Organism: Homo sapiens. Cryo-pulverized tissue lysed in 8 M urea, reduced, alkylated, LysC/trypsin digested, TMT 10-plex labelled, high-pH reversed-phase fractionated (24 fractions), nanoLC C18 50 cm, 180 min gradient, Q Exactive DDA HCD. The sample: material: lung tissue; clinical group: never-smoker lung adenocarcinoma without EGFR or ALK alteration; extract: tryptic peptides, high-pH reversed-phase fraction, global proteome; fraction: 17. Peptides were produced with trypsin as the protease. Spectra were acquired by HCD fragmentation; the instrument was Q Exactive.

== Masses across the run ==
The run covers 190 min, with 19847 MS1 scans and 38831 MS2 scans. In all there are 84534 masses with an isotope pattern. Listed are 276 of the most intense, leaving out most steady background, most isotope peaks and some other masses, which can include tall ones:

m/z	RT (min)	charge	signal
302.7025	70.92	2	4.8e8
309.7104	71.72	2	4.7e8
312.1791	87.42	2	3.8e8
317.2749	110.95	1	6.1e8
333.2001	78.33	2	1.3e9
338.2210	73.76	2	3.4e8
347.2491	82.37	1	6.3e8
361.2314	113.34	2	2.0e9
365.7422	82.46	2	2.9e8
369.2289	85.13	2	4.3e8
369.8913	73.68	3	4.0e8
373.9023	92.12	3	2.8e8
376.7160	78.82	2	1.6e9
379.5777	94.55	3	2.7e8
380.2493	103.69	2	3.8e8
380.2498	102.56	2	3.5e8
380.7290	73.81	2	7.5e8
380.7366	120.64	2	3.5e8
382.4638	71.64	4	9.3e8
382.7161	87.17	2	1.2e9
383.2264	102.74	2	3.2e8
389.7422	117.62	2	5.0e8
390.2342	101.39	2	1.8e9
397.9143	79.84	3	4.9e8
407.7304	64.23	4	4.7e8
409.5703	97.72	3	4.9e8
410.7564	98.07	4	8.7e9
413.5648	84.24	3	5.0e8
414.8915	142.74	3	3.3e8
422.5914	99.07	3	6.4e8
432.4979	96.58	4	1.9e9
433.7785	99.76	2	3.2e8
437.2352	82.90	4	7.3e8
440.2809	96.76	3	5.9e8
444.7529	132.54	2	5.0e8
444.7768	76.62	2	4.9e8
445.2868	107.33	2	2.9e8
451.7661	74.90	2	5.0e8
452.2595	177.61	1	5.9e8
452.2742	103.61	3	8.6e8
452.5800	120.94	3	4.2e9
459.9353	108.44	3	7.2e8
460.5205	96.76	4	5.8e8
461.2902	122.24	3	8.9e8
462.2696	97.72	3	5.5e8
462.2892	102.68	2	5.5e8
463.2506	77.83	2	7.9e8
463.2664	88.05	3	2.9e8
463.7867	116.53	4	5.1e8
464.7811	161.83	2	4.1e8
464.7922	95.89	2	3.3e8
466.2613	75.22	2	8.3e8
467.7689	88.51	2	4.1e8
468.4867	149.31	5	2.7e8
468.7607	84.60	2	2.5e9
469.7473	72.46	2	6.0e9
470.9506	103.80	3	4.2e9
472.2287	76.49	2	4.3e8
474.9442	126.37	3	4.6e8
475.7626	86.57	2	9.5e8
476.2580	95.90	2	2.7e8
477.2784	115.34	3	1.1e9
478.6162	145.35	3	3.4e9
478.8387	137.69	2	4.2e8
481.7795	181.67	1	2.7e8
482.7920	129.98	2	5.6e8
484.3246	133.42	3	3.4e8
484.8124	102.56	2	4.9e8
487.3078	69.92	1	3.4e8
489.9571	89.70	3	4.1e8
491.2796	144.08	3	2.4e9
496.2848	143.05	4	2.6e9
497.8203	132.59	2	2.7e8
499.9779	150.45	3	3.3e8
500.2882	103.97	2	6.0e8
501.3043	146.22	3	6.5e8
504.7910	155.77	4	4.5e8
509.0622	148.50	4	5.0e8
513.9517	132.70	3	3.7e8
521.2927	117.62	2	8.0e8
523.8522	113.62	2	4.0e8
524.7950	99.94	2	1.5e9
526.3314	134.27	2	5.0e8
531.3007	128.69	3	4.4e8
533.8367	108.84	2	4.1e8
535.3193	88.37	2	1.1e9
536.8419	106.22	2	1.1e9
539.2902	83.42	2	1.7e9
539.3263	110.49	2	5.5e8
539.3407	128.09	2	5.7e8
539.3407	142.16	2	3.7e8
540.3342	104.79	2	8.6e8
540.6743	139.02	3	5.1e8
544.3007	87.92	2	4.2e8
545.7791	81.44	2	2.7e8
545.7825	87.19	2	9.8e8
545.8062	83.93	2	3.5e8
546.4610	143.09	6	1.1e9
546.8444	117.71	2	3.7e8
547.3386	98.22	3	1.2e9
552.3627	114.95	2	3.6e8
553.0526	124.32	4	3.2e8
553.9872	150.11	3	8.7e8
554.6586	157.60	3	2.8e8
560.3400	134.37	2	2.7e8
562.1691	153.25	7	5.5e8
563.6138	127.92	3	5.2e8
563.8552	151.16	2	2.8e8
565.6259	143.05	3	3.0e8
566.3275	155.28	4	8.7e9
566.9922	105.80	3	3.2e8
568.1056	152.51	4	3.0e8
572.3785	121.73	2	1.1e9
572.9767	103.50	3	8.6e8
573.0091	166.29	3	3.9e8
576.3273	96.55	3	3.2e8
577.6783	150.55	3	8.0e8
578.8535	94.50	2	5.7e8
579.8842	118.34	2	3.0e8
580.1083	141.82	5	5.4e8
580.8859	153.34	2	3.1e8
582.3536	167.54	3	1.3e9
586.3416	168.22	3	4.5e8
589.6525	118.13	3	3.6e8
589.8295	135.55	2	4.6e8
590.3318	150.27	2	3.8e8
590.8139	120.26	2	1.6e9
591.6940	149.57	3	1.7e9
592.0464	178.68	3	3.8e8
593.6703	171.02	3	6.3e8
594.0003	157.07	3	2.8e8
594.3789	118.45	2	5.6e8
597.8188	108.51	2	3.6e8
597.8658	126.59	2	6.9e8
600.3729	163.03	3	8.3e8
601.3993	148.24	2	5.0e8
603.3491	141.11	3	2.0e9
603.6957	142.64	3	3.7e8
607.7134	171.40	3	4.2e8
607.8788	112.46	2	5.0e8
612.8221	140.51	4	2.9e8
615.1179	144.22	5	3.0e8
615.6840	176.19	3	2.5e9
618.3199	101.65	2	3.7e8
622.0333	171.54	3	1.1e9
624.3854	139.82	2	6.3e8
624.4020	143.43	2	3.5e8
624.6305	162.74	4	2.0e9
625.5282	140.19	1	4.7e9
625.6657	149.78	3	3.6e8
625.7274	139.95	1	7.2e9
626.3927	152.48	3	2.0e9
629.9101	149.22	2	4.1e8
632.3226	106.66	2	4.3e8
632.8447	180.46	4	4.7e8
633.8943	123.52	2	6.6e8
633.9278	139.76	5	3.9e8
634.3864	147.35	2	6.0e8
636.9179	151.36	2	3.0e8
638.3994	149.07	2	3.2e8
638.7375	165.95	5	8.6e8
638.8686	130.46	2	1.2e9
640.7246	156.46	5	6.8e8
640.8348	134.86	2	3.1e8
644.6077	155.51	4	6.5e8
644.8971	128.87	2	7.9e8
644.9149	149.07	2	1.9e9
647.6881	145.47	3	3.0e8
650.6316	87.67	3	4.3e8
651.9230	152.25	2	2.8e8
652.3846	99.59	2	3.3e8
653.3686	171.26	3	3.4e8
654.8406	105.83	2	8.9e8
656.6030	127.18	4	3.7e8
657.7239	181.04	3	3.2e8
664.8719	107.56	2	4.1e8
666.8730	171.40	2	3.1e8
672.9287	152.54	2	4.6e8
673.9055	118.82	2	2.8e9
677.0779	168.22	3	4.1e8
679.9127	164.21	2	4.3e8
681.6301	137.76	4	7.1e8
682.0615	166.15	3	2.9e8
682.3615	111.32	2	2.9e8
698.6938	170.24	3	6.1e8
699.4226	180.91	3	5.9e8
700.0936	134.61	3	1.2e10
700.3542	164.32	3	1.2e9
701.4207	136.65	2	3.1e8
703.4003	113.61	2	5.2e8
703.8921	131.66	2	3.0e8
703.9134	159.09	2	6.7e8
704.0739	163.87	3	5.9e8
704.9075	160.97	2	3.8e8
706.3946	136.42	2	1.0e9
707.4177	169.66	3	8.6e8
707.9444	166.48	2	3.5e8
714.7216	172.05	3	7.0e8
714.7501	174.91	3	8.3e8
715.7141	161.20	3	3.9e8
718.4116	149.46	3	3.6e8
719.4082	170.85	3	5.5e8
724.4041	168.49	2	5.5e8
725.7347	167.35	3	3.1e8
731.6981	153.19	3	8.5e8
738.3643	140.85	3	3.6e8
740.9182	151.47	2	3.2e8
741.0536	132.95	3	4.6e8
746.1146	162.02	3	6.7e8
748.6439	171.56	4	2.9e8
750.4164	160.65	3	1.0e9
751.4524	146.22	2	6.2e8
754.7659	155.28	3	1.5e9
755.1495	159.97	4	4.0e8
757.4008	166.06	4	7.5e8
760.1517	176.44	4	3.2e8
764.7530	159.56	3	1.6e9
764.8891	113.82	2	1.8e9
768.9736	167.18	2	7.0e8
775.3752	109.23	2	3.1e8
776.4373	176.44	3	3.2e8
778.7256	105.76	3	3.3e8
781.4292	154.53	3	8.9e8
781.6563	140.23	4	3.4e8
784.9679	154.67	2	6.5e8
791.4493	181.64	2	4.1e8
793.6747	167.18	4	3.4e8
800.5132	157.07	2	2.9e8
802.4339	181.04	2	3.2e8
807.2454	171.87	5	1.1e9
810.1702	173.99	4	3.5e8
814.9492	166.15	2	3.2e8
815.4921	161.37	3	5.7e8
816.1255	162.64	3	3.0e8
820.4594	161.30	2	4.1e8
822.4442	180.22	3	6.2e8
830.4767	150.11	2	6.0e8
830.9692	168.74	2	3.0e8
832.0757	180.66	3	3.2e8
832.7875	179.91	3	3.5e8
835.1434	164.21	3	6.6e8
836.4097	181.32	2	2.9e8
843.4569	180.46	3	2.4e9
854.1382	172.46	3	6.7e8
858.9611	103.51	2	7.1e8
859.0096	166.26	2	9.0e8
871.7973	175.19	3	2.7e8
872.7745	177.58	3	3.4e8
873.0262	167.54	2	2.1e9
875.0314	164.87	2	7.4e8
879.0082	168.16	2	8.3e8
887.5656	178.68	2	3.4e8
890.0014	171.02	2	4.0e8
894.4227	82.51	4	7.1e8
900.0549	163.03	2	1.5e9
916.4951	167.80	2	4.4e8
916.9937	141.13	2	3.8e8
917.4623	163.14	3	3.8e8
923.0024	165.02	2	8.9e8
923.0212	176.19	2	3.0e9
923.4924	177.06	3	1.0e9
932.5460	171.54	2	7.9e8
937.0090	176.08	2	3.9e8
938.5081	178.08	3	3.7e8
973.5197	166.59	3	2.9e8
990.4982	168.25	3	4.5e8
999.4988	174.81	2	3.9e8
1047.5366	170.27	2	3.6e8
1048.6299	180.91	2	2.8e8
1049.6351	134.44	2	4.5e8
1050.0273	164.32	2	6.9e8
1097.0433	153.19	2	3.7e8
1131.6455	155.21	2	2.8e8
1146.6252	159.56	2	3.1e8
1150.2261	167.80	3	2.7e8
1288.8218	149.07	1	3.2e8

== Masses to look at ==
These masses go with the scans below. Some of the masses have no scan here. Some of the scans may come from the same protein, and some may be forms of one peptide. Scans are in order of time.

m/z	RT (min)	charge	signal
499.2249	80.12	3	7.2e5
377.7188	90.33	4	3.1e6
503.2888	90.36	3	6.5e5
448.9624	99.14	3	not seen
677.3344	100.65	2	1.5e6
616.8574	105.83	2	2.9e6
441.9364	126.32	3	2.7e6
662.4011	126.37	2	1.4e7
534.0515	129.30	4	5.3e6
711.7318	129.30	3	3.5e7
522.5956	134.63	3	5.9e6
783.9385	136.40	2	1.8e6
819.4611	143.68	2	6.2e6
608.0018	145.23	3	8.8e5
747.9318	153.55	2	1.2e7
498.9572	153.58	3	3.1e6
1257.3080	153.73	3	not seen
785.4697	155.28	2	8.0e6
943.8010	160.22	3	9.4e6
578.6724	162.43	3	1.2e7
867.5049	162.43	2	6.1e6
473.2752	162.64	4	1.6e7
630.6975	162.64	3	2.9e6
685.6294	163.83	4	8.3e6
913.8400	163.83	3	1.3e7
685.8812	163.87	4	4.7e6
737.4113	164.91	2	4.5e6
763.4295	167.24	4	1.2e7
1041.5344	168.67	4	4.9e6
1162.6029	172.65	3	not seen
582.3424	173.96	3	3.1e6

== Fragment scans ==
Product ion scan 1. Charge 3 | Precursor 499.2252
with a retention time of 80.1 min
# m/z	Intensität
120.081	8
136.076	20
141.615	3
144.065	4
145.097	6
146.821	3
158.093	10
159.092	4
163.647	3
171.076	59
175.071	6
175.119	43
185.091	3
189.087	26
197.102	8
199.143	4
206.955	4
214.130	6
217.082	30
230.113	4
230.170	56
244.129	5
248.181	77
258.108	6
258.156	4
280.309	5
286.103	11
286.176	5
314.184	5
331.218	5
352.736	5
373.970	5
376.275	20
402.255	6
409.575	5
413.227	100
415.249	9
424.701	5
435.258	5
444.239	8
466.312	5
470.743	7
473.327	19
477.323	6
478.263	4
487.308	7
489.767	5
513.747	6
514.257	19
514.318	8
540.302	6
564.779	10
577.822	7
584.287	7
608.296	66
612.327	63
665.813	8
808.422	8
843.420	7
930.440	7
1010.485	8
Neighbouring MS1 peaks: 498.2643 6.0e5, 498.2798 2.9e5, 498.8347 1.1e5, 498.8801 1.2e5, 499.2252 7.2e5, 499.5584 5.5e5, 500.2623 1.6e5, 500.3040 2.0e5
Peaks accounted for: nothing assigned
Peptide: unidentified

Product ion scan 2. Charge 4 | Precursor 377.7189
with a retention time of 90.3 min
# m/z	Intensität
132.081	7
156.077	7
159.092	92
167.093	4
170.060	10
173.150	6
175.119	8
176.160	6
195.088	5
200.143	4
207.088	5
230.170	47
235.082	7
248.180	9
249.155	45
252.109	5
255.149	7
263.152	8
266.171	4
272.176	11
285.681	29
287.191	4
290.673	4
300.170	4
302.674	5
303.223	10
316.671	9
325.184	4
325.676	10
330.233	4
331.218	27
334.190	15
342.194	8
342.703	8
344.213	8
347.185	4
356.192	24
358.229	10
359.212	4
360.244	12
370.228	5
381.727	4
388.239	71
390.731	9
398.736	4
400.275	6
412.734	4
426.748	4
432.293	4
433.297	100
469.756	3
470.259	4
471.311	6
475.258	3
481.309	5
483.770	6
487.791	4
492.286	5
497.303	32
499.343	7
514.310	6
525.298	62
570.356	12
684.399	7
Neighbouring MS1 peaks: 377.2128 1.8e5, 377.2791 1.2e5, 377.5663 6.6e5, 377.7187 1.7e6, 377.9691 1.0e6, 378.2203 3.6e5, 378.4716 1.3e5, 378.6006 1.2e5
Peaks accounted for: 433.297: y2, 570.356: y3, 285.681: y3²⁺, 684.399: y4, 342.703: y4²⁺, 492.286: y6²⁺, 331.218: b1, 388.239: b2, 525.298: b3, 263.152: b3²⁺, 356.192: b4²⁺, 412.734: b5²⁺, 469.756: b6²⁺, 334.190: y4-NH3²⁺, 390.731: y5-NH3²⁺, 483.770: y6-NH3²⁺, 370.228: b2-H2O, 347.185: b4-H2O²⁺, 303.223: a1, 360.244: a2, 497.303: a3, 167.093: int(GH-CO), 195.088: int(GH), 252.109: int(NH), 272.176: int(WL-CO), 300.170: int(WL), 159.092: immonium W, 230.170: whole tag, 470.259: b6²⁺+i
Peptide: [+229.1629]-TGHWLNHGK[+229.1629]
Certainty: firm
From: N(6)-adenosine-methyltransferase catalytic subunit METTL3 (METTL3, Q86U44)

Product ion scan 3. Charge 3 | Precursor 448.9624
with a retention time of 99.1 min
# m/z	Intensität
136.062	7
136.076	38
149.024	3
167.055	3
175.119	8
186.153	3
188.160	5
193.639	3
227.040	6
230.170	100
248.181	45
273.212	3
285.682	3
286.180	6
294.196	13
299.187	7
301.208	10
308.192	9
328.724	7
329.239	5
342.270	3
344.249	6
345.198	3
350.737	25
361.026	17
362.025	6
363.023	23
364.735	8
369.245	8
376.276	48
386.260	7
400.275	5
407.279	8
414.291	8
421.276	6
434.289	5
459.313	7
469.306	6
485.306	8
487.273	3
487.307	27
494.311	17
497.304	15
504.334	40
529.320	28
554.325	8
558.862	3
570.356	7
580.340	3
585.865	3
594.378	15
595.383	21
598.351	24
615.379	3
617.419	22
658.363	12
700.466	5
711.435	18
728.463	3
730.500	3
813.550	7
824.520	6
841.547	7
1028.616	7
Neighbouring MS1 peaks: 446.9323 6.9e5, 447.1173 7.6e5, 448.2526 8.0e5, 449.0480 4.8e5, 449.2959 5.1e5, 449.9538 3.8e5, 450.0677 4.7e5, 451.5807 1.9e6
Peaks accounted for: 376.276: y1, 504.334: y2, 617.419: y3, 730.500: y4, 193.639: b1²⁺, 615.379: b3, 308.192: b3²⁺, 728.463: b4, 364.735: b4²⁺, 841.547: b5, 421.276: b5²⁺, 485.306: b6²⁺, 487.307: y2-NH3, 497.304: b2-NH3, 598.351: b3-NH3, 299.187: b3-H2O²⁺, 711.435: b4-NH3, 824.520: b5-NH3, 700.466: a4, 813.550: a5, 230.170: whole tag
Peptide: [+229.1629]-RQTLLQK[+229.1629]
Certainty: firm
From: Gem-associated protein 4 (GEMIN4, P57678)

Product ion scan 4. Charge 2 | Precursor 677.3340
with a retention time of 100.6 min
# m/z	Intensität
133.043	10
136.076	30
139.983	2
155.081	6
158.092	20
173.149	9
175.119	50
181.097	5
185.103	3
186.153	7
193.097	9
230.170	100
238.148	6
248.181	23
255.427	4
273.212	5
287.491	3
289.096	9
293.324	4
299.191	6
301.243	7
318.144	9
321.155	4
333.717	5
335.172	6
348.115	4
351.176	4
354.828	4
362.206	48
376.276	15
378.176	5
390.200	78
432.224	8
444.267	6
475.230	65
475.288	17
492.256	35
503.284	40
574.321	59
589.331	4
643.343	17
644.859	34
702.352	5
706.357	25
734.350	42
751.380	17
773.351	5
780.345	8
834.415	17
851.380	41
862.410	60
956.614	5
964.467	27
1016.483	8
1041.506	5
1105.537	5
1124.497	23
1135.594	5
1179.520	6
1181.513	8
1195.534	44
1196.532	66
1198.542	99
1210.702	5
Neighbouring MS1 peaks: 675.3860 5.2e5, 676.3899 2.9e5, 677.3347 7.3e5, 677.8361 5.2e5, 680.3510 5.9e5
Peaks accounted for: 175.119: y1, 492.256: y4, 780.345: y6, 851.380: y7, 964.467: y8, 390.200: b1, 503.284: b2, 574.321: b3, 734.350: b4, 862.410: b5, 1016.483: b7, 158.092: y1-NH3, 321.155: y2-NH3, 378.176: y3-NH3, 475.230: y4-NH3, 362.206: a1, 475.288: a2, 706.357: a4, 834.415: a5, 155.081: int(PG), 289.096: int(C[+57.0215]Q), 318.144: int(PGY), 133.043: immonium C(cam), 136.076: immonium Y, 230.170: whole tag
Peptide: [+229.1629]-C[+57.0215]IAC[+57.0215]QPGYR
Certainty: firm
From: Latent-transforming growth factor beta-binding protein 3 (LTBP3, Q9NS15)

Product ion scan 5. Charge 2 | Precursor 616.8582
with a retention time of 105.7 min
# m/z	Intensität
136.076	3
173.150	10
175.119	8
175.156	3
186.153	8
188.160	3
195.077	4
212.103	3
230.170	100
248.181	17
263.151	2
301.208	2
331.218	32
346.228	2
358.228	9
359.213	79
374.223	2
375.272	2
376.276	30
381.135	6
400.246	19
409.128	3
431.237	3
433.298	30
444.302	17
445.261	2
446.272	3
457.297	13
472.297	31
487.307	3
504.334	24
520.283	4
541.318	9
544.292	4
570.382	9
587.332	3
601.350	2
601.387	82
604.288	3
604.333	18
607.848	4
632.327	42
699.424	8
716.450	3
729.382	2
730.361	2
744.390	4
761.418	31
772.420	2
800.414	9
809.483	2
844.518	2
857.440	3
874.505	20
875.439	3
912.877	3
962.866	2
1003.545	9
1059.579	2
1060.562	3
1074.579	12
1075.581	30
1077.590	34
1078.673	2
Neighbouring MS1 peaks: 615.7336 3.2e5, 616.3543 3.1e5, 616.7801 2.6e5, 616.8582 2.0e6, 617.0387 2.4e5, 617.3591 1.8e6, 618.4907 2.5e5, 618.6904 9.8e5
Peaks accounted for: 376.276: y1, 433.298: y2, 504.334: y3, 601.387: y4, 761.418: y5, 874.505: y6, 359.213: b1, 472.297: b2, 632.327: b3, 729.382: b4, 800.414: b5, 857.440: b6, 487.307: y3-NH3, 744.390: y5-NH3, 331.218: a1, 444.302: a2, 604.333: a3, 772.420: a5, 607.848: p-H2O²⁺, 230.170: whole tag
Peptide: [+229.1629]-EIC[+57.0215]PAGK[+229.1629]
Certainty: firm
From: Latent-transforming growth factor beta-binding protein 3 (LTBP3, Q9NS15)

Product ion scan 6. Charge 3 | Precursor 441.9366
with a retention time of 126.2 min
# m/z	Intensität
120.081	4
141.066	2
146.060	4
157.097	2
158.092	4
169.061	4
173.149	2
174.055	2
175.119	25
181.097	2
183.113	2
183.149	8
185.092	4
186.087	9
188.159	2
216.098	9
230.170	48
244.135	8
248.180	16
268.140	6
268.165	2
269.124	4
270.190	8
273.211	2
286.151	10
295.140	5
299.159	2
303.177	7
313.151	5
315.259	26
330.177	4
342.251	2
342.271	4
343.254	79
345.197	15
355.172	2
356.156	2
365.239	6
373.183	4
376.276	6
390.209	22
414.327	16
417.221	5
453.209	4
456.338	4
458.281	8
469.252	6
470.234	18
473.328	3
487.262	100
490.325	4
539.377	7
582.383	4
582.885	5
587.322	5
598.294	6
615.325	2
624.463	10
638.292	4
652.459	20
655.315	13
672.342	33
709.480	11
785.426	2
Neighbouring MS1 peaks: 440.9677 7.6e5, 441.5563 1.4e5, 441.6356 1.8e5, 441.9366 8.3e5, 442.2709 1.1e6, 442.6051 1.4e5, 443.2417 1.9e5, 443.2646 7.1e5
Peaks accounted for: 175.119: y1, 303.177: y2, 390.209: y3, 487.262: y4, 244.135: y4²⁺, 615.325: y5, 672.342: y6, 785.426: y7, 343.254: b1, 539.377: b3, 652.459: b4, 709.480: b5, 158.092: y1-NH3, 286.151: y2-NH3, 373.183: y3-NH3, 469.252: y4-H2O, 470.234: y4-NH3, 598.294: y5-NH3, 299.159: y5-H2O²⁺, 655.315: y6-NH3, 315.259: a1, 414.327: a2, 624.463: a4, 157.097: int(PS-CO), 185.092: int(PS), 186.087: int(GQ), 216.098: int(SQ), 268.165: int(PIG), 295.140: int(QPS-H2O), 313.151: int(QPS), 230.170: whole tag
Peptide: [+229.1629]-IVPIGQPSQR
Certainty: firm
From: Tensin-1 (TNS1, Q9HBL0)

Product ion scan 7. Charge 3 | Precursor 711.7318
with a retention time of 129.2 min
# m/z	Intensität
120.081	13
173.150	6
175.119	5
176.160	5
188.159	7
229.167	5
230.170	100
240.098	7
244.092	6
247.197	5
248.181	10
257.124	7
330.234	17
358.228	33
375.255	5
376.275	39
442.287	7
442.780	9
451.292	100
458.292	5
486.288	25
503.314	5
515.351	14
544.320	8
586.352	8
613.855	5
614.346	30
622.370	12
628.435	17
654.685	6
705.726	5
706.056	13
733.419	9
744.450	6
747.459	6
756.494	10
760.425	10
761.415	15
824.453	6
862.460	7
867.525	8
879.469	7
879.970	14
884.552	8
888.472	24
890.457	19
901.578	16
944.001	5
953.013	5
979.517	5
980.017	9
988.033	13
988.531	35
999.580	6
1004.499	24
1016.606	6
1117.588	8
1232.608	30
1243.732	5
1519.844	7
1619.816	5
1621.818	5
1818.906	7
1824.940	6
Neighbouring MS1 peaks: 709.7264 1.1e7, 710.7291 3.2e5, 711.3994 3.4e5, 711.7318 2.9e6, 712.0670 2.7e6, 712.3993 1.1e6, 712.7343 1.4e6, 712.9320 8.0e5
Peaks accounted for: 376.275: y1, 901.578: y5, 451.292: y5²⁺, 1016.606: y6, 1243.732: y8, 622.370: y8²⁺, 1519.844: y10, 760.425: y10²⁺, 824.453: y11²⁺, 358.228: b1, 486.288: b2, 614.346: b3, 761.415: b4, 890.457: b5, 1004.499: b6, 1117.588: b7, 1232.608: b8, 515.351: y2-NH3, 628.435: y3-NH3, 756.494: y4-NH3, 884.552: y5-NH3, 442.780: y5-NH3²⁺, 999.580: y6-NH3, 613.855: y8-NH3²⁺, 879.970: y12-NH3²⁺, 330.234: a1, 458.292: a2, 586.352: a3, 733.419: a4, 862.460: a5, 705.726: p-H2O³⁺, 706.056: p-NH3³⁺, 244.092: int(EN), 257.124: int(QQ), 120.081: immonium F, 230.170: whole tag
Peptide: [+229.1629]-QQQFENLDQQLRK[+229.1629]
Certainty: firm
From: Sorting nexin-2 (SNX2, O60749)

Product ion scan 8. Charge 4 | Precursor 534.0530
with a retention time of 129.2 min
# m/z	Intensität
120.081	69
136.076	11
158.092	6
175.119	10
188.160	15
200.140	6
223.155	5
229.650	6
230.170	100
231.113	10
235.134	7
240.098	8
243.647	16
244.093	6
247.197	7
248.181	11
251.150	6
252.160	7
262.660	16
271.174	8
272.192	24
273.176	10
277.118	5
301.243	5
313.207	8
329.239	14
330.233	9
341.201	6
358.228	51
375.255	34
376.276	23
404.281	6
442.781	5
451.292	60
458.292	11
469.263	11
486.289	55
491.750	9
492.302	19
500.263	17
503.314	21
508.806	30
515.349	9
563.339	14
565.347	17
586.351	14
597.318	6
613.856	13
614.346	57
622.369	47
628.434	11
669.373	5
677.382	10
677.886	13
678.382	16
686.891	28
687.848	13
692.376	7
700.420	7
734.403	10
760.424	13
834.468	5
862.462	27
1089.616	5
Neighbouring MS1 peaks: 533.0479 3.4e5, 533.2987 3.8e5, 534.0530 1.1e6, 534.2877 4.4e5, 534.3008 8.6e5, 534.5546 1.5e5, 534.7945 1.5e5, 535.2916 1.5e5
The same neutral mass as scan 7, at another charge and at about the same time. Shared peaks include that scan's b1, b2, b3, y1, y5²⁺, y8²⁺ and y10²⁺.
Peaks accounted for: 376.276: y1, 451.292: y5²⁺, 508.806: y6²⁺, 565.347: y7²⁺, 622.369: y8²⁺, 686.891: y9²⁺, 760.424: y10²⁺, 358.228: b1, 486.289: b2, 614.346: b3, 515.349: y2-NH3, 628.434: y3-NH3, 442.781: y5-NH3²⁺, 613.856: y8-NH3²⁺, 677.886: y9-H2O²⁺, 678.382: y9-NH3²⁺, 469.263: b2-NH3, 597.318: b3-NH3, 330.233: a1, 458.292: a2, 586.351: a3, 244.093: int(EN), 277.118: int(FE), 120.081: immonium F, 230.170: whole tag
Peptide: [+229.1629]-QQQFENLDQQLRK[+229.1629]
Certainty: firm
From: Sorting nexin-2 (SNX2, O60749)

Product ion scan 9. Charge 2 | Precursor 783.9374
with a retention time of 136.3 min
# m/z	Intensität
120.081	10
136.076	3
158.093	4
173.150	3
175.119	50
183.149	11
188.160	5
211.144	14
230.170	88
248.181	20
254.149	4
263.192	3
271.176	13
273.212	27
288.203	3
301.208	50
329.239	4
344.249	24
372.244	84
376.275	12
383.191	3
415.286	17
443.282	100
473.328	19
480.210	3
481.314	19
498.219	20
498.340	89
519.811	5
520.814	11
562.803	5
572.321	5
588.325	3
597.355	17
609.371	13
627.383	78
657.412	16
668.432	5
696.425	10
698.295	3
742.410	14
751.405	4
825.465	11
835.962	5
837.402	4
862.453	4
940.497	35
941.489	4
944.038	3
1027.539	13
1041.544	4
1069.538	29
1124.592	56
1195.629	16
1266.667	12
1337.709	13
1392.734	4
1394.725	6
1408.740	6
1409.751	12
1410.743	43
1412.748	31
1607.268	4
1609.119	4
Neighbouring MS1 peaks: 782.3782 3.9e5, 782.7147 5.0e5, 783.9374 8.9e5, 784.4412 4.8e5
Peaks accounted for: 175.119: y1, 288.203: y2, 498.340: y4, 627.383: y5, 742.410: y6, 1027.539: y9, 1124.592: y10, 562.803: y10²⁺, 1195.629: y11, 1266.667: y12, 301.208: b1, 372.244: b2, 443.282: b3, 597.355: b5, 696.425: b6, 825.465: b7, 940.497: b8, 1069.538: b9, 158.093: y1-NH3, 271.176: y2-NH3, 481.314: y4-NH3, 609.371: y5-H2O, 273.212: a1, 344.249: a2, 415.286: a3, 668.432: a6, 1041.544: a9, 183.149: int(PL-CO), 211.144: int(PL), 254.149: int(PGV), 383.191: int(PGVE), 498.219: int(PGVED), 230.170: whole tag
Peptide: [+229.1629]-AAAPGVEDEPLLR
Certainty: firm
From: Ribonucleoside-diphosphate reductase subunit M2 (RRM2, P31350)

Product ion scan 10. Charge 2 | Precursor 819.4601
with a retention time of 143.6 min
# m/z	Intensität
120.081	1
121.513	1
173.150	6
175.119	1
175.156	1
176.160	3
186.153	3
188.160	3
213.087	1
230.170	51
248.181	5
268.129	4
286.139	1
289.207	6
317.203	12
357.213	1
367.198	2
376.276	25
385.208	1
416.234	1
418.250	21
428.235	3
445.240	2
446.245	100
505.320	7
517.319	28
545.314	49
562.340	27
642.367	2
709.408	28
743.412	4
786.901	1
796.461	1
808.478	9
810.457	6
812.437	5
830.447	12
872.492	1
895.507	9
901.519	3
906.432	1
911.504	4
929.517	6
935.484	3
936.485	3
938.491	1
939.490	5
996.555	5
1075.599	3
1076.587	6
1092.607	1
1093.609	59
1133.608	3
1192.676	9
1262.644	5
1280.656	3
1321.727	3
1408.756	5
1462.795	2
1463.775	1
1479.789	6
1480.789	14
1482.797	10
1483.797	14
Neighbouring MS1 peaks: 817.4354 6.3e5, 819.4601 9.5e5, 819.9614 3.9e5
Peaks accounted for: 376.276: y1, 505.320: y2, 562.340: y3, 709.408: y4, 808.478: y5, 895.507: y6, 996.555: y7, 1093.609: y8, 1192.676: y9, 1321.727: y10, 317.203: b1, 446.245: b2, 545.314: b3, 642.367: b4, 743.412: b5, 830.447: b6, 929.517: b7, 1076.587: b8, 1133.608: b9, 1262.644: b10, 1075.599: y8-H2O, 428.235: b2-H2O, 812.437: b6-H2O, 911.504: b7-H2O, 289.207: a1, 418.250: a2, 517.319: a3, 901.519: a7, 810.457: p-H2O²⁺, 268.129: int(PTS-H2O), 286.139: int(PTS), 385.208: int(VPTS), 120.081: immonium F, 230.170: whole tag
Peptide: [+229.1629]-SEVPTSVFGEK[+229.1629]
Certainty: firm
From: Nucleolar protein 56 (NOP56, O00567)

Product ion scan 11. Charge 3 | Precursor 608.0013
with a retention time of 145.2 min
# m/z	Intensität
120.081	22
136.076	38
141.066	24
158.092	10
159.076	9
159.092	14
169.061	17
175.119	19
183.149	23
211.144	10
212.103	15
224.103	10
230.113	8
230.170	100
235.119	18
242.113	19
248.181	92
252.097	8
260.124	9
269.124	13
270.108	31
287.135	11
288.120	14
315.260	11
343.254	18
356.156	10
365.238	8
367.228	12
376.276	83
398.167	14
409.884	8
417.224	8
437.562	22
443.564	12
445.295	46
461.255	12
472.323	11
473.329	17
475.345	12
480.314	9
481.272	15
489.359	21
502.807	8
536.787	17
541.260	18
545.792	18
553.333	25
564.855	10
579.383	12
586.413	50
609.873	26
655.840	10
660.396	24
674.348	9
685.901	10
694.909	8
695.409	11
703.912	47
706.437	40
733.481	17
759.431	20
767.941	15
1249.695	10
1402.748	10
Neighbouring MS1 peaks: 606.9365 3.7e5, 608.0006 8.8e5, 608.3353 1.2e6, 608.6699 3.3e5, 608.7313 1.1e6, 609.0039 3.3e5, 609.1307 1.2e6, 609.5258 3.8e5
Peaks accounted for: 376.276: y1, 489.359: y2, 586.413: y3, 733.481: y4, 445.295: y5²⁺, 502.807: y6²⁺, 553.333: y7²⁺, 609.873: y8²⁺, 660.396: y9²⁺, 703.912: y10²⁺, 767.941: y11²⁺, 288.120: b3, 694.909: y10-H2O²⁺, 759.431: y11-NH3²⁺, 169.061: b2-H2O, 270.108: b3-H2O, 398.167: b4-H2O, 159.076: a2, 260.124: a3, 269.124: int(GTQ-H2O), 287.135: int(GTQ), 120.081: immonium F, 230.170: whole tag, 695.409: y10-H2O²⁺+i
Peptide: [+42.0106]-SGTQSTITDRFPLK[+229.1629]
Certainty: firm
From: Rho guanine nucleotide exchange factor 12 (ARHGEF12, Q9NZN5)

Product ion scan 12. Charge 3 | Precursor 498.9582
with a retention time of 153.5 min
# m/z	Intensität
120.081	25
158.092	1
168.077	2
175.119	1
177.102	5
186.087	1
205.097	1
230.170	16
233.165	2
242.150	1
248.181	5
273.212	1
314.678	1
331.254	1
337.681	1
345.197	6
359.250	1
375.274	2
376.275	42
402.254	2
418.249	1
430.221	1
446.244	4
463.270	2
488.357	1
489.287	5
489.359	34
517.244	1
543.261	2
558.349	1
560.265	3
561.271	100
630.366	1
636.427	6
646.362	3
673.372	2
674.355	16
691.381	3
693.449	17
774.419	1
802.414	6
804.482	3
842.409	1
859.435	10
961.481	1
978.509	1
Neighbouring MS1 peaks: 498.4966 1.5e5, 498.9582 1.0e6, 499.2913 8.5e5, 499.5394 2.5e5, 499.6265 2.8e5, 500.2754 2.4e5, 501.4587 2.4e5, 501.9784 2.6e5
Peaks accounted for: 376.275: y1, 489.359: y2, 636.427: y3, 693.449: y4, 345.197: b1, 446.244: b2, 561.271: b3, 674.355: b4, 802.414: b5, 859.435: b6, 359.250: y1-NH3, 804.482: y5-NH3, 543.261: b3-H2O, 842.409: b6-NH3, 418.249: a2, 646.362: a4, 774.419: a5, 158.092: int(QG-CO), 177.102: int(GF-CO), 186.087: int(QG), 205.097: int(GF), 242.150: int(IQ), 120.081: immonium F, 230.170: whole tag
Peptide: [+229.1629]-DTDIQGFLK[+229.1629]
Certainty: firm
From: Nuclear pore complex protein Nup93 (NUP93, Q8N1F7)

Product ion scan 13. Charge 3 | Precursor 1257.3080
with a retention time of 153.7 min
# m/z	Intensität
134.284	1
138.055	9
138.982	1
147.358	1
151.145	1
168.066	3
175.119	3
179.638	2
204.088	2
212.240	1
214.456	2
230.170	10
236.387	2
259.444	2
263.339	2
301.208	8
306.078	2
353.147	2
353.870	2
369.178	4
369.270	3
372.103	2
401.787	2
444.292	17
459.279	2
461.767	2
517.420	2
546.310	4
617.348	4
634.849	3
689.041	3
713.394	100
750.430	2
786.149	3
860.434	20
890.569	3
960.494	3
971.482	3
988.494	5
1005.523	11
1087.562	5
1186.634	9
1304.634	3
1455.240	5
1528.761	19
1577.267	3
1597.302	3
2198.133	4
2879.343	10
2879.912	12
Peaks accounted for: 175.119: y1, 444.292: y4, 713.394: y7, 1455.240: y29²⁺, 301.208: b1, 459.279: b3, 546.310: b4, 617.348: b5, 860.434: b7, 988.494: b9, 1087.562: b10, 1186.634: b11, 1005.523: b19²⁺, 1528.761: b29²⁺, 1597.302: b31-NH3²⁺, 960.494: a9, 369.178: int(PGDV), 230.170: whole tag
Peptide: [+229.1629]-ATGSAQDGAVVTPSRPLGDTLTVSEAETDPGDVLGR at M+1
Certainty: good
From: Rho guanine nucleotide exchange factor 12 (ARHGEF12, Q9NZN5)

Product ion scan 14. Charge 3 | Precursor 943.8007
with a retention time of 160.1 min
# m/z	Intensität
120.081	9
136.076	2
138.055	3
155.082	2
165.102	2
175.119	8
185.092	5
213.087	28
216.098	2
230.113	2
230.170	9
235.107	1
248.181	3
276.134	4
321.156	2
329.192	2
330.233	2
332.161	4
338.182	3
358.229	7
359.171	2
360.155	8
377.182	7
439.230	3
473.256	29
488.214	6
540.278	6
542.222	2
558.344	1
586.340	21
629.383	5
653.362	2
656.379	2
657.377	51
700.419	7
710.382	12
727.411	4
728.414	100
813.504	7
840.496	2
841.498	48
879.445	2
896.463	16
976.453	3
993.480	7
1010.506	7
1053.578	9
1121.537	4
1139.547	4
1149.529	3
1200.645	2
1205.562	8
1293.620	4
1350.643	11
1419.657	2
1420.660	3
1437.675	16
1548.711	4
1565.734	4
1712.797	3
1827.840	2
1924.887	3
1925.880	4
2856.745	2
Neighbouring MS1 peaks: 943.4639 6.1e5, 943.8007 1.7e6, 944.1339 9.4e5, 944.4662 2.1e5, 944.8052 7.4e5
Peaks accounted for: 175.119: y1, 338.182: y2, 439.230: y3, 540.278: y4, 653.362: y5, 710.382: y6, 896.463: y7, 1010.506: y8, 1139.547: y9, 358.229: b1, 473.256: b2, 586.340: b3, 657.377: b4, 728.414: b5, 841.498: b6, 1053.578: b8, 1200.645: b9, 321.156: y2-NH3, 993.480: y8-NH3, 1121.537: y9-H2O, 1293.620: y11-CH4SO, 1350.643: y12-CH4SO, 1437.675: y13-CH4SO, 1565.734: y14-CH4SO, 1712.797: y15-CH4SO, 1827.840: y16-CH4SO, 1924.887: y17-CH4SO, 330.233: a1, 558.344: a3, 629.383: a4, 700.419: a5, 813.504: a6, 185.092: int(PD-CO), 213.087: int(PD), 216.098: int(QS), 276.134: int(FQ), 360.155: int(PDF), 488.214: int(PDFQ), 120.081: immonium F, 136.076: immonium Y, 230.170: whole tag, 1925.880: y17-CH4SO+i
Peptide: [+229.1629]-QDLAAIPDFQSGAM[+15.9949]ENWGLTTYR
Certainty: good
From: Endoplasmic reticulum aminopeptidase 1 (ERAP1, Q9NZ08)

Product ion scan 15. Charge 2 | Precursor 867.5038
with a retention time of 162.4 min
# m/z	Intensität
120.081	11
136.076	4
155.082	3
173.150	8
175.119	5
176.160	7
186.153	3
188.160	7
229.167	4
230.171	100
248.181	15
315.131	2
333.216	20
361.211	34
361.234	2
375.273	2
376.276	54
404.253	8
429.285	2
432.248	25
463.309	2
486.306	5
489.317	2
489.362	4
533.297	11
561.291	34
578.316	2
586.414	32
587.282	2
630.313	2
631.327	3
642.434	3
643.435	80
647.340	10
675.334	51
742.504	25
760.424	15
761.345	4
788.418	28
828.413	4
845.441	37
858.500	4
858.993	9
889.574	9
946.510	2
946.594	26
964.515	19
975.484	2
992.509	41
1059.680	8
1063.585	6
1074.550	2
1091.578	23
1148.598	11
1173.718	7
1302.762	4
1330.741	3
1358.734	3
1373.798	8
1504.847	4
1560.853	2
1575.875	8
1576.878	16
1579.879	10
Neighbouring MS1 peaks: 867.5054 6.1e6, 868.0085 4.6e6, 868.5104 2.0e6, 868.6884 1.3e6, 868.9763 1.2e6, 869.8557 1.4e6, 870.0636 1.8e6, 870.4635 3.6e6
Peaks accounted for: 376.276: y1, 489.362: y2, 586.414: y3, 643.435: y4, 742.504: y5, 889.574: y6, 946.594: y7, 1059.680: y8, 1173.718: y9, 1302.762: y10, 1373.798: y11, 361.211: b1, 432.248: b2, 561.291: b3, 675.334: b4, 788.418: b5, 845.441: b6, 992.509: b7, 1091.578: b8, 1148.598: b9, 1358.734: b11, 828.413: b6-NH3, 975.484: b7-NH3, 1074.550: b8-NH3, 333.216: a1, 404.253: a2, 533.297: a3, 647.340: a4, 760.424: a5, 964.515: a7, 1063.585: a8, 1330.741: a11, 858.500: p-H2O²⁺, 858.993: p-NH3²⁺, 155.082: int(GP), 315.131: int(AEN), 120.081: immonium F, 230.171: whole tag
Peptide: [+229.1629]-MAENLGFVGPLK[+229.1629]
Certainty: firm
From: Succinate--CoA ligase [GDP-forming] subunit beta, mitochondrial (SUCLG2, Q96I99)

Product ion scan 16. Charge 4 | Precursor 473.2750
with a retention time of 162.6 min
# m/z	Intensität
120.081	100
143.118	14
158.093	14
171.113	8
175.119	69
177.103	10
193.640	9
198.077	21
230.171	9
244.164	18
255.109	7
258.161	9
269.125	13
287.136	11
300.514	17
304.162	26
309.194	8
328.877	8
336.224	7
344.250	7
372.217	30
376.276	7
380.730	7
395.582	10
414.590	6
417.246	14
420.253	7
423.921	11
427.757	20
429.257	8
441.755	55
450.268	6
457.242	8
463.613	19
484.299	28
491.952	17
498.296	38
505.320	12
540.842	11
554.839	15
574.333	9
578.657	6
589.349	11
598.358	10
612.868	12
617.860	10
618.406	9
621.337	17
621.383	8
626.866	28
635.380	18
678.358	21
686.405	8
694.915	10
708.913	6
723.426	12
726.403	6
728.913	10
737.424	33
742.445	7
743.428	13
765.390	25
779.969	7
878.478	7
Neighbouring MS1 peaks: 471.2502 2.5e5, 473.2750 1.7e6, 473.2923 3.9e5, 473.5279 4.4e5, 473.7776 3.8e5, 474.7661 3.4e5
Peaks accounted for: 175.119: y1, 304.162: y2, 417.246: y3, 621.337: y5, 678.358: y6, 765.390: y7, 878.478: y8, 574.333: y10²⁺, 193.640: b1²⁺, 258.161: b2²⁺, 743.428: b4, 372.217: b4²⁺, 450.268: b5²⁺, 300.514: b5³⁺, 635.380: b9²⁺, 423.921: b9³⁺, 708.913: b10²⁺, 737.424: b11²⁺, 491.952: b11³⁺, 158.093: y1-NH3, 287.136: y2-NH3, 457.242: y4-NH3, 726.403: b4-NH3, 441.755: b5-NH3²⁺, 554.839: b7-NH3²⁺, 598.358: b8-NH3²⁺, 626.866: b9-NH3²⁺, 728.913: b11-NH3²⁺, 143.118: int(GL-CO), 171.113: int(GL), 120.081: immonium F, 230.171: whole tag
Peptide: [+229.1629]-RELDRLLSGFGLER
Certainty: firm
From: Tensin-1 (TNS1, Q9HBL0)

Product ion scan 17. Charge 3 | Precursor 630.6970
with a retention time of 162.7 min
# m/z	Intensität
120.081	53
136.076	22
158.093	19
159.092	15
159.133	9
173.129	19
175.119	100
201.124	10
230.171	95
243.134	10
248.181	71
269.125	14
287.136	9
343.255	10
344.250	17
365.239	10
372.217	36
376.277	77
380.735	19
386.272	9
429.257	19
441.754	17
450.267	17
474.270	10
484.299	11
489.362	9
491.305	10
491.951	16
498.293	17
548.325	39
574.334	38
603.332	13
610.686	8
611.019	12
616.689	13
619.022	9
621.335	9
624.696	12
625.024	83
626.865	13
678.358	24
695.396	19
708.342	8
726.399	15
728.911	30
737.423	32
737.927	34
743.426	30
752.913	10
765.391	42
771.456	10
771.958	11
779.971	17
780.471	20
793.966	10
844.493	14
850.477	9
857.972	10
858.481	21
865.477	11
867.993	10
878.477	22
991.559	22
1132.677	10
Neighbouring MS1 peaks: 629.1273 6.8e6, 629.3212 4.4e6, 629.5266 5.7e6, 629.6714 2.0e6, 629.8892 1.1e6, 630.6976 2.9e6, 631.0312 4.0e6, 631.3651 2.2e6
Same neutral mass as scan 16, at another charge and at about the same time. Recurring here: that scan's b5²⁺, b11²⁺, y1, y5, y6, y7, y8 and y10²⁺.
Peaks accounted for: 175.119: y1, 474.270: y4, 621.335: y5, 678.358: y6, 765.391: y7, 878.477: y8, 991.559: y9, 574.334: y10²⁺, 752.913: y13²⁺, 386.272: b1, 743.426: b4, 372.217: b4²⁺, 450.267: b5²⁺, 737.423: b11²⁺, 793.966: b12²⁺, 858.481: b13²⁺, 158.093: y1-NH3, 287.136: y2-NH3, 603.332: y5-H2O, 498.293: b2-NH3, 726.399: b4-NH3, 441.754: b5-NH3²⁺, 626.865: b9-NH3²⁺, 728.911: b11-NH3²⁺, 624.696: p-H2O³⁺, 625.024: p-NH3³⁺, 173.129: int(LS-CO), 201.124: int(LS), 243.134: int(EL), 120.081: immonium F, 230.171: whole tag, 737.927: b11²⁺+i
Peptide: [+229.1629]-RELDRLLSGFGLER
Certainty: firm
From: Tensin-1 (TNS1, Q9HBL0)

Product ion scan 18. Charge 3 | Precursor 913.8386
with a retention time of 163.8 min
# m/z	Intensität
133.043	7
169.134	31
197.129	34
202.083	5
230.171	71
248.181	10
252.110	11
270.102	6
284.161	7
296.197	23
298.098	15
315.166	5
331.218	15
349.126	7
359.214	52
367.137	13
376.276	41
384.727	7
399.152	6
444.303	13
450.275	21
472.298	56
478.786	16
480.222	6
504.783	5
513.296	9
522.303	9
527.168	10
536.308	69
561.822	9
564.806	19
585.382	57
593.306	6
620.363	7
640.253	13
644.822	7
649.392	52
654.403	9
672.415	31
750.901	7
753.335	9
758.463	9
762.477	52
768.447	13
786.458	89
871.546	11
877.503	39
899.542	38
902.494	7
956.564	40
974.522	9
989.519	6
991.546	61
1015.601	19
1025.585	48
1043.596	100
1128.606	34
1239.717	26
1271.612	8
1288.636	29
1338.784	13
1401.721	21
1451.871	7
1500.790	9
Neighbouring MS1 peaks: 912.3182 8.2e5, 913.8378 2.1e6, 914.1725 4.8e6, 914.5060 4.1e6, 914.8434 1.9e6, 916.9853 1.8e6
Peaks accounted for: 376.276: y1, 536.308: y2, 649.392: y3, 762.477: y4, 877.503: y5, 991.546: y6, 1128.606: y7, 564.806: y7²⁺, 1288.636: y8, 644.822: y8²⁺, 1401.721: y9, 1500.790: y10, 750.901: y10²⁺, 359.214: b1, 472.298: b2, 585.382: b3, 672.415: b4, 786.458: b5, 899.542: b6, 956.564: b7, 1043.596: b8, 1239.717: b10, 1338.784: b11, 1451.871: b12, 989.519: b16²⁺, 974.522: y6-NH3, 1271.612: y8-NH3, 654.403: b4-H2O, 768.447: b5-H2O, 1025.585: b8-H2O, 331.218: a1, 444.303: a2, 758.463: a5, 871.546: a6, 1015.601: a8, 169.134: int(PV-CO), 197.129: int(PV), 202.083: int(SN), 252.110: int(HN), 270.102: int(C[+57.0215]H-CO), 284.161: int(SPV), 296.197: int(PVV), 298.098: int(C[+57.0215]H), 315.166: int(LSN), 367.137: int(HND), 480.222: int(HNDL), 527.168: int(C[+57.0215]HND), 133.043: immonium C(cam), 230.171: whole tag
Peptide: [+229.1629]-EILSNLGSPVVLC[+57.0215]HNDLLC[+57.0215]K[+229.1629]
Certainty: firm
From: Ethanolamine kinase 1 (ETNK1, Q9HBU6)

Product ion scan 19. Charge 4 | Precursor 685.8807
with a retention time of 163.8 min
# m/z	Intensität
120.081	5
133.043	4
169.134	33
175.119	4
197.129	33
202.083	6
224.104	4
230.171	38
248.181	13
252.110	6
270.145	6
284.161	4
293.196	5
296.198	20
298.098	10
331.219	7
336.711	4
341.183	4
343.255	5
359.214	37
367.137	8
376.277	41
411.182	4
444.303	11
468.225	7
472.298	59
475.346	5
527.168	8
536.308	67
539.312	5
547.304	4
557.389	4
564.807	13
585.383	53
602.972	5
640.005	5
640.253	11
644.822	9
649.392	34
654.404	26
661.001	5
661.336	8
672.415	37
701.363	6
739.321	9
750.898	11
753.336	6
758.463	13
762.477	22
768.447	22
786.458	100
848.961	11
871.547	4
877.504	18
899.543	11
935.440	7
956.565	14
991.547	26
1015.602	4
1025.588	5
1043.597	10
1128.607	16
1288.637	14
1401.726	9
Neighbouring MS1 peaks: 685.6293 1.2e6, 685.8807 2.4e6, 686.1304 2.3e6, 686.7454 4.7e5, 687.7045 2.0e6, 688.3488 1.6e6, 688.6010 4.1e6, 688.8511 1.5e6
Peaks accounted for: 376.277: y1, 536.308: y2, 649.392: y3, 762.477: y4, 877.504: y5, 991.547: y6, 1128.607: y7, 564.807: y7²⁺, 1288.637: y8, 644.822: y8²⁺, 1401.726: y9, 701.363: y9²⁺, 750.898: y10²⁺, 848.961: y12²⁺, 359.214: b1, 472.298: b2, 585.383: b3, 672.415: b4, 786.458: b5, 899.543: b6, 956.565: b7, 1043.597: b8, 654.404: b4-H2O, 768.447: b5-H2O, 1025.588: b8-H2O, 331.219: a1, 444.303: a2, 557.389: a3, 758.463: a5, 871.547: a6, 1015.602: a8, 169.134: int(PV-CO), 197.129: int(PV), 202.083: int(SN), 252.110: int(HN), 284.161: int(SPV), 296.198: int(PVV), 298.098: int(C[+57.0215]H), 341.183: int(GSPV), 367.137: int(HND), 411.182: int(LC[+57.0215]H), 527.168: int(C[+57.0215]HND), 133.043: immonium C(cam), 230.171: whole tag
Peptide: [+229.1629]-EILSNLGSPVVLC[+57.0215]HNDLLC[+57.0215]K[+229.1629] at M+1
Certainty: firm
From: Ethanolamine kinase 1 (ETNK1, Q9HBU6)

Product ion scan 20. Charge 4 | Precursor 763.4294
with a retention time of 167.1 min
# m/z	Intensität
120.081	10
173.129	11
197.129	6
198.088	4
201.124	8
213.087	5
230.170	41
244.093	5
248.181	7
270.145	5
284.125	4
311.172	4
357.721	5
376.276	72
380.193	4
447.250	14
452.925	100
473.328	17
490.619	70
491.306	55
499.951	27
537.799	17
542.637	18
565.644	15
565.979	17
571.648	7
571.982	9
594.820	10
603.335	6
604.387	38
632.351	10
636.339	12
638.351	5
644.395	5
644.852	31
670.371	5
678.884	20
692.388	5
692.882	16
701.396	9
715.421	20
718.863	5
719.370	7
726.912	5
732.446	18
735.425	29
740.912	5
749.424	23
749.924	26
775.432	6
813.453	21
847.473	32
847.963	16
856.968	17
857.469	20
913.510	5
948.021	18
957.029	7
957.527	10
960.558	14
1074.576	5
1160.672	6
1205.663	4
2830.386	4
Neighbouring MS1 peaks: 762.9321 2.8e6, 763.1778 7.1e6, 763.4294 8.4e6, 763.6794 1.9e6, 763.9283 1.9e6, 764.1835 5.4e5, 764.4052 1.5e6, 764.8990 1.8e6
Peaks accounted for: 376.276: y1, 491.306: y2, 604.387: y3, 732.446: y4, 847.473: y5, 960.558: y6, 1160.672: y8, 537.799: b7²⁺, 594.820: b8²⁺, 715.421: y4-NH3, 357.721: y4-H2O²⁺, 120.081: immonium F, 230.170: whole tag
Peptide: [+229.1629]-FNVNRVDNM[+15.9949]IIQSISLLDQLDK[+229.1629] at M+1
Certainty: good
From: Nucleolar protein 56 (NOP56, O00567)

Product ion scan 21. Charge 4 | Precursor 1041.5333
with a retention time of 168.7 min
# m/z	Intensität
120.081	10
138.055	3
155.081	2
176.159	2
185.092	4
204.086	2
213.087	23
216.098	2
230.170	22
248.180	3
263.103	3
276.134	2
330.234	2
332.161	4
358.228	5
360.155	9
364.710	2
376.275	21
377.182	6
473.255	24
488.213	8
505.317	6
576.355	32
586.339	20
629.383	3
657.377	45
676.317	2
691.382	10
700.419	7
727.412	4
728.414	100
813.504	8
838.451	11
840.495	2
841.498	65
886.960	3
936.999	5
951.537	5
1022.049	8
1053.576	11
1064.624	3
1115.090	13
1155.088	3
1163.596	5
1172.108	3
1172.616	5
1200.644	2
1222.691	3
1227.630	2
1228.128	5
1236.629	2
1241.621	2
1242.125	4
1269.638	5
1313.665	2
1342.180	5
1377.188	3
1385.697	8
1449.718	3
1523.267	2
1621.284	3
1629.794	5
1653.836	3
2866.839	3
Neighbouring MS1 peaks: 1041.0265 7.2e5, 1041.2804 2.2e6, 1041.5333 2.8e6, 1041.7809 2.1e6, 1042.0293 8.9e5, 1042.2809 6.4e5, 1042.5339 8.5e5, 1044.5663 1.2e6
Peaks accounted for: 376.275: y1, 505.317: y2, 576.355: y3, 691.382: y4, 838.451: y5, 951.537: y6, 1064.624: y7, 1222.691: y9, 936.999: y14²⁺, 1022.049: y16²⁺, 1115.090: y17²⁺, 1172.108: y18²⁺, 1236.629: y19²⁺, 358.228: b1, 473.255: b2, 586.339: b3, 657.377: b4, 728.414: b5, 841.498: b6, 1053.576: b8, 1200.644: b9, 1163.596: y18-NH3²⁺, 1227.630: y19-H2O²⁺, 1228.128: y19-NH3²⁺, 330.234: a1, 629.383: a4, 700.419: a5, 813.504: a6, 185.092: int(PD-CO), 213.087: int(PD), 216.098: int(QS), 263.103: int(DF), 276.134: int(FQ), 360.155: int(PDF), 488.213: int(PDFQ), 120.081: immonium F, 230.170: whole tag, 1172.616: y18²⁺+i
Peptide: [+229.1629]-QDLAAIPDFQSGAM[+15.9949]ENWGLTTYRESALLFDAEK[+229.1629] at M+1
Certainty: good
From: Endoplasmic reticulum aminopeptidase 1 (ERAP1, Q9NZ08)

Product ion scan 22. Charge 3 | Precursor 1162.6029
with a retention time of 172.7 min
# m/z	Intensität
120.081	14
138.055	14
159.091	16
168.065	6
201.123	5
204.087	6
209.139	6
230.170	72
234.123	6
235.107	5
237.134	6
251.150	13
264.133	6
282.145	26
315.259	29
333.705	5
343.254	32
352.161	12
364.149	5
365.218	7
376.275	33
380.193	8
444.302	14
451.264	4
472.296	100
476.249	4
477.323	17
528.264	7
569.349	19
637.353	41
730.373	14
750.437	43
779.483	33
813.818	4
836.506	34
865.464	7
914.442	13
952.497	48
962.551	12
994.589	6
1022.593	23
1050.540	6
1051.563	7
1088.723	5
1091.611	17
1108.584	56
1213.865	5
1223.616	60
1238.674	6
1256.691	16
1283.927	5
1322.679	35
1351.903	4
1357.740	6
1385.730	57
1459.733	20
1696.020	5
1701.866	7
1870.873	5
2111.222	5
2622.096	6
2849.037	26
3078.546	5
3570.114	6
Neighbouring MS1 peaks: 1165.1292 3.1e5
Peaks accounted for: 376.275: y1, 477.323: y2, 637.353: y3, 750.437: y4, 865.464: y5, 952.497: y6, 1051.563: y7, 1108.584: y8, 1223.616: y9, 1322.679: y10, 1459.733: y11, 730.373: y11²⁺, 1701.866: y13, 1050.540: y17²⁺, 343.254: b1, 472.296: b2, 569.349: b3, 779.483: b5, 836.506: b6, 1022.593: b7, 1256.691: b9, 1385.730: b10, 1091.611: b8-H2O, 1238.674: b9-H2O, 315.259: a1, 444.302: a2, 994.589: a7, 1357.740: a10, 201.123: int(TV), 209.139: int(HV-CO), 235.107: int(SF), 237.134: int(HV), 251.150: int(LH), 352.161: int(HVD), 364.149: int(SFE), 365.218: int(PPLG), 380.193: int(ELH), 528.264: int(PTTVE), 120.081: immonium F, 159.091: immonium W, 230.170: whole tag
Peptide: [+229.1629]-IEPPLGWSFEPTTVELHVDGVSDIC[+57.0215]TK[+229.1629] at M+1
Certainty: firm
From: BOS complex subunit NOMO1 (NOMO1, Q15155) (or a close relative)

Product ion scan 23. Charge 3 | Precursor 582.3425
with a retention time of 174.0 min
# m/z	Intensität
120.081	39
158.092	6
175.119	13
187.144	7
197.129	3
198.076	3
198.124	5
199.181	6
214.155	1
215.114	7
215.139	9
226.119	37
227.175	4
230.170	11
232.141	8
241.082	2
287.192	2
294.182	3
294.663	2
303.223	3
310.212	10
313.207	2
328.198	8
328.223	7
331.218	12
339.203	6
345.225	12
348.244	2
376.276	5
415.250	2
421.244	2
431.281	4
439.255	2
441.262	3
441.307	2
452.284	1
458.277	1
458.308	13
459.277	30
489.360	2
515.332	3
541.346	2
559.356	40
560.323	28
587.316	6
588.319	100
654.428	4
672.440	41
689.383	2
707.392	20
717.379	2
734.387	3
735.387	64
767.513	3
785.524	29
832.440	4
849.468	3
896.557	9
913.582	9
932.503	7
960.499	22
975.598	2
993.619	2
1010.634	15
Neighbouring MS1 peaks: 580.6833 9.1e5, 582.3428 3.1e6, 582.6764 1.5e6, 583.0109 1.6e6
Peaks accounted for: 175.119: y1, 232.141: y2, 345.225: y3, 458.308: y4, 559.356: y5, 672.440: y6, 785.524: y7, 913.582: y8, 1010.634: y9, 331.218: b1, 459.277: b2, 588.319: b3, 735.387: b4, 832.440: b5, 960.499: b6, 158.092: y1-NH3, 215.114: y2-NH3, 328.198: y3-NH3, 541.346: y5-H2O, 654.428: y6-H2O, 767.513: y7-H2O, 896.557: y8-NH3, 441.262: b2-H2O, 717.379: b4-H2O, 303.223: a1, 431.281: a2, 560.323: a3, 707.392: a4, 932.503: a6, 187.144: int(LT-CO), 197.129: int(LT-H2O), 198.124: int(PQ-CO), 199.181: int(IL-CO), 215.139: int(LT), 226.119: int(PQ), 227.175: int(IL), 310.212: int(ILT-H2O), 328.223: int(ILT), 339.203: int(PQI), 441.307: int(ILTL), 452.284: int(PQIL), 120.081: immonium F, 230.170: whole tag
Peptide: [+229.1629]-TQEFPQILTLIGR
Certainty: firm
From: Endoplasmic reticulum aminopeptidase 1 (ERAP1, Q9NZ08)

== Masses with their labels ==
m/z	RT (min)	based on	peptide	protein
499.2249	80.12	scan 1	unassigned	-
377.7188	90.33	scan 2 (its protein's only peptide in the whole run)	[+229.1629]-TGHWLNHGK[+229.1629]	METTL3 (rests on one peptide)
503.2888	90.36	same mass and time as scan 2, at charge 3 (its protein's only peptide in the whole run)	[+229.1629]-TGHWLNHGK[+229.1629]	METTL3 (rests on one peptide)
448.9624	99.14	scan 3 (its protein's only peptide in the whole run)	[+229.1629]-RQTLLQK[+229.1629]	GEMIN4 (rests on one peptide)
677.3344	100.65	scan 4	[+229.1629]-C[+57.0215]IAC[+57.0215]QPGYR	LTBP3
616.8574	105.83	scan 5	[+229.1629]-EIC[+57.0215]PAGK[+229.1629]	LTBP3
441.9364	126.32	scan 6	[+229.1629]-IVPIGQPSQR	TNS1
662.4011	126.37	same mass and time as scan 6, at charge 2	[+229.1629]-IVPIGQPSQR	TNS1
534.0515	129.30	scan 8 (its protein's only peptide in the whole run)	[+229.1629]-QQQFENLDQQLRK[+229.1629]	SNX2 (rests on one peptide)
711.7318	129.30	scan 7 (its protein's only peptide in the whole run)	[+229.1629]-QQQFENLDQQLRK[+229.1629]	SNX2 (rests on one peptide)
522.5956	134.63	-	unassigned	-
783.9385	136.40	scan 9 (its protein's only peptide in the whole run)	[+229.1629]-AAAPGVEDEPLLR	RRM2 (rests on one peptide)
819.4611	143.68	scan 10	[+229.1629]-SEVPTSVFGEK[+229.1629]	NOP56
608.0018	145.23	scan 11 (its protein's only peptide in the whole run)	[+42.0106]-SGTQSTITDRFPLK[+229.1629]	ARHGEF12 (rests on one peptide)
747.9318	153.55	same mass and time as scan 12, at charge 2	[+229.1629]-DTDIQGFLK[+229.1629]	NUP93
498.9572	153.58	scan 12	[+229.1629]-DTDIQGFLK[+229.1629]	NUP93
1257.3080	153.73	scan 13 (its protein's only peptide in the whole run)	[+229.1629]-ATGSAQDGAVVTPSRPLGDTLTVSEAETDPGDVLGR at M+1	ARHGEF12 (rests on one peptide)
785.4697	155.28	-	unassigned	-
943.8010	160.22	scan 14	[+229.1629]-QDLAAIPDFQSGAM[+15.9949]ENWGLTTYR	ERAP1
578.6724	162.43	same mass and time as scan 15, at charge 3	[+229.1629]-MAENLGFVGPLK[+229.1629]	SUCLG2
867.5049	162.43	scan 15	[+229.1629]-MAENLGFVGPLK[+229.1629]	SUCLG2
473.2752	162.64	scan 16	[+229.1629]-RELDRLLSGFGLER	TNS1
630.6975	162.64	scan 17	[+229.1629]-RELDRLLSGFGLER	TNS1
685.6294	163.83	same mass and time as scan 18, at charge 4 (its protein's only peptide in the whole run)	[+229.1629]-EILSNLGSPVVLC[+57.0215]HNDLLC[+57.0215]K[+229.1629]	ETNK1 (rests on one peptide)
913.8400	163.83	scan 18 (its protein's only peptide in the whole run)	[+229.1629]-EILSNLGSPVVLC[+57.0215]HNDLLC[+57.0215]K[+229.1629]	ETNK1 (rests on one peptide)
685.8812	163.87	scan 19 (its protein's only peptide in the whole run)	[+229.1629]-EILSNLGSPVVLC[+57.0215]HNDLLC[+57.0215]K[+229.1629] at M+1	ETNK1 (rests on one peptide)
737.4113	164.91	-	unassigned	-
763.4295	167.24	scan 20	[+229.1629]-FNVNRVDNM[+15.9949]IIQSISLLDQLDK[+229.1629] at M+1	NOP56
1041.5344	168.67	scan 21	[+229.1629]-QDLAAIPDFQSGAM[+15.9949]ENWGLTTYRESALLFDAEK[+229.1629] at M+1	ERAP1
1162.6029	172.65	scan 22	[+229.1629]-IEPPLGWSFEPTTVELHVDGVSDIC[+57.0215]TK[+229.1629] at M+1	NOMO1 (or a close relative)
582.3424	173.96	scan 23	[+229.1629]-TQEFPQILTLIGR	ERAP1

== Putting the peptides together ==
- Scans 4 and 5: 2 peptides of Latent-transforming growth factor beta-binding protein 3 (LTBP3, Q9NS15). These scans cover residues 453-459 and 727-735 of its 1303 residues.
- Scans 6, 16 and 17: 2 peptides of Tensin-1 (TNS1, Q9HBL0). These scans cover residues 279-288 and 563-576 of its 1839 residues.
- Scans 10 and 20: 2 peptides of Nucleolar protein 56 (NOP56, O00567). These scans cover residues 159-180 and 386-396 of its 594 residues.
- Scans 11 and 13: 2 peptides of Rho guanine nucleotide exchange factor 12 (ARHGEF12, Q9NZN5). These scans cover residues 2-15 and 256-291 of its 1544 residues.
- Scans 14, 21 and 23: 3 peptides of Endoplasmic reticulum aminopeptidase 1 (ERAP1, Q9NZ08). These scans cover residues 306-338 and 829-841 of its 941 residues.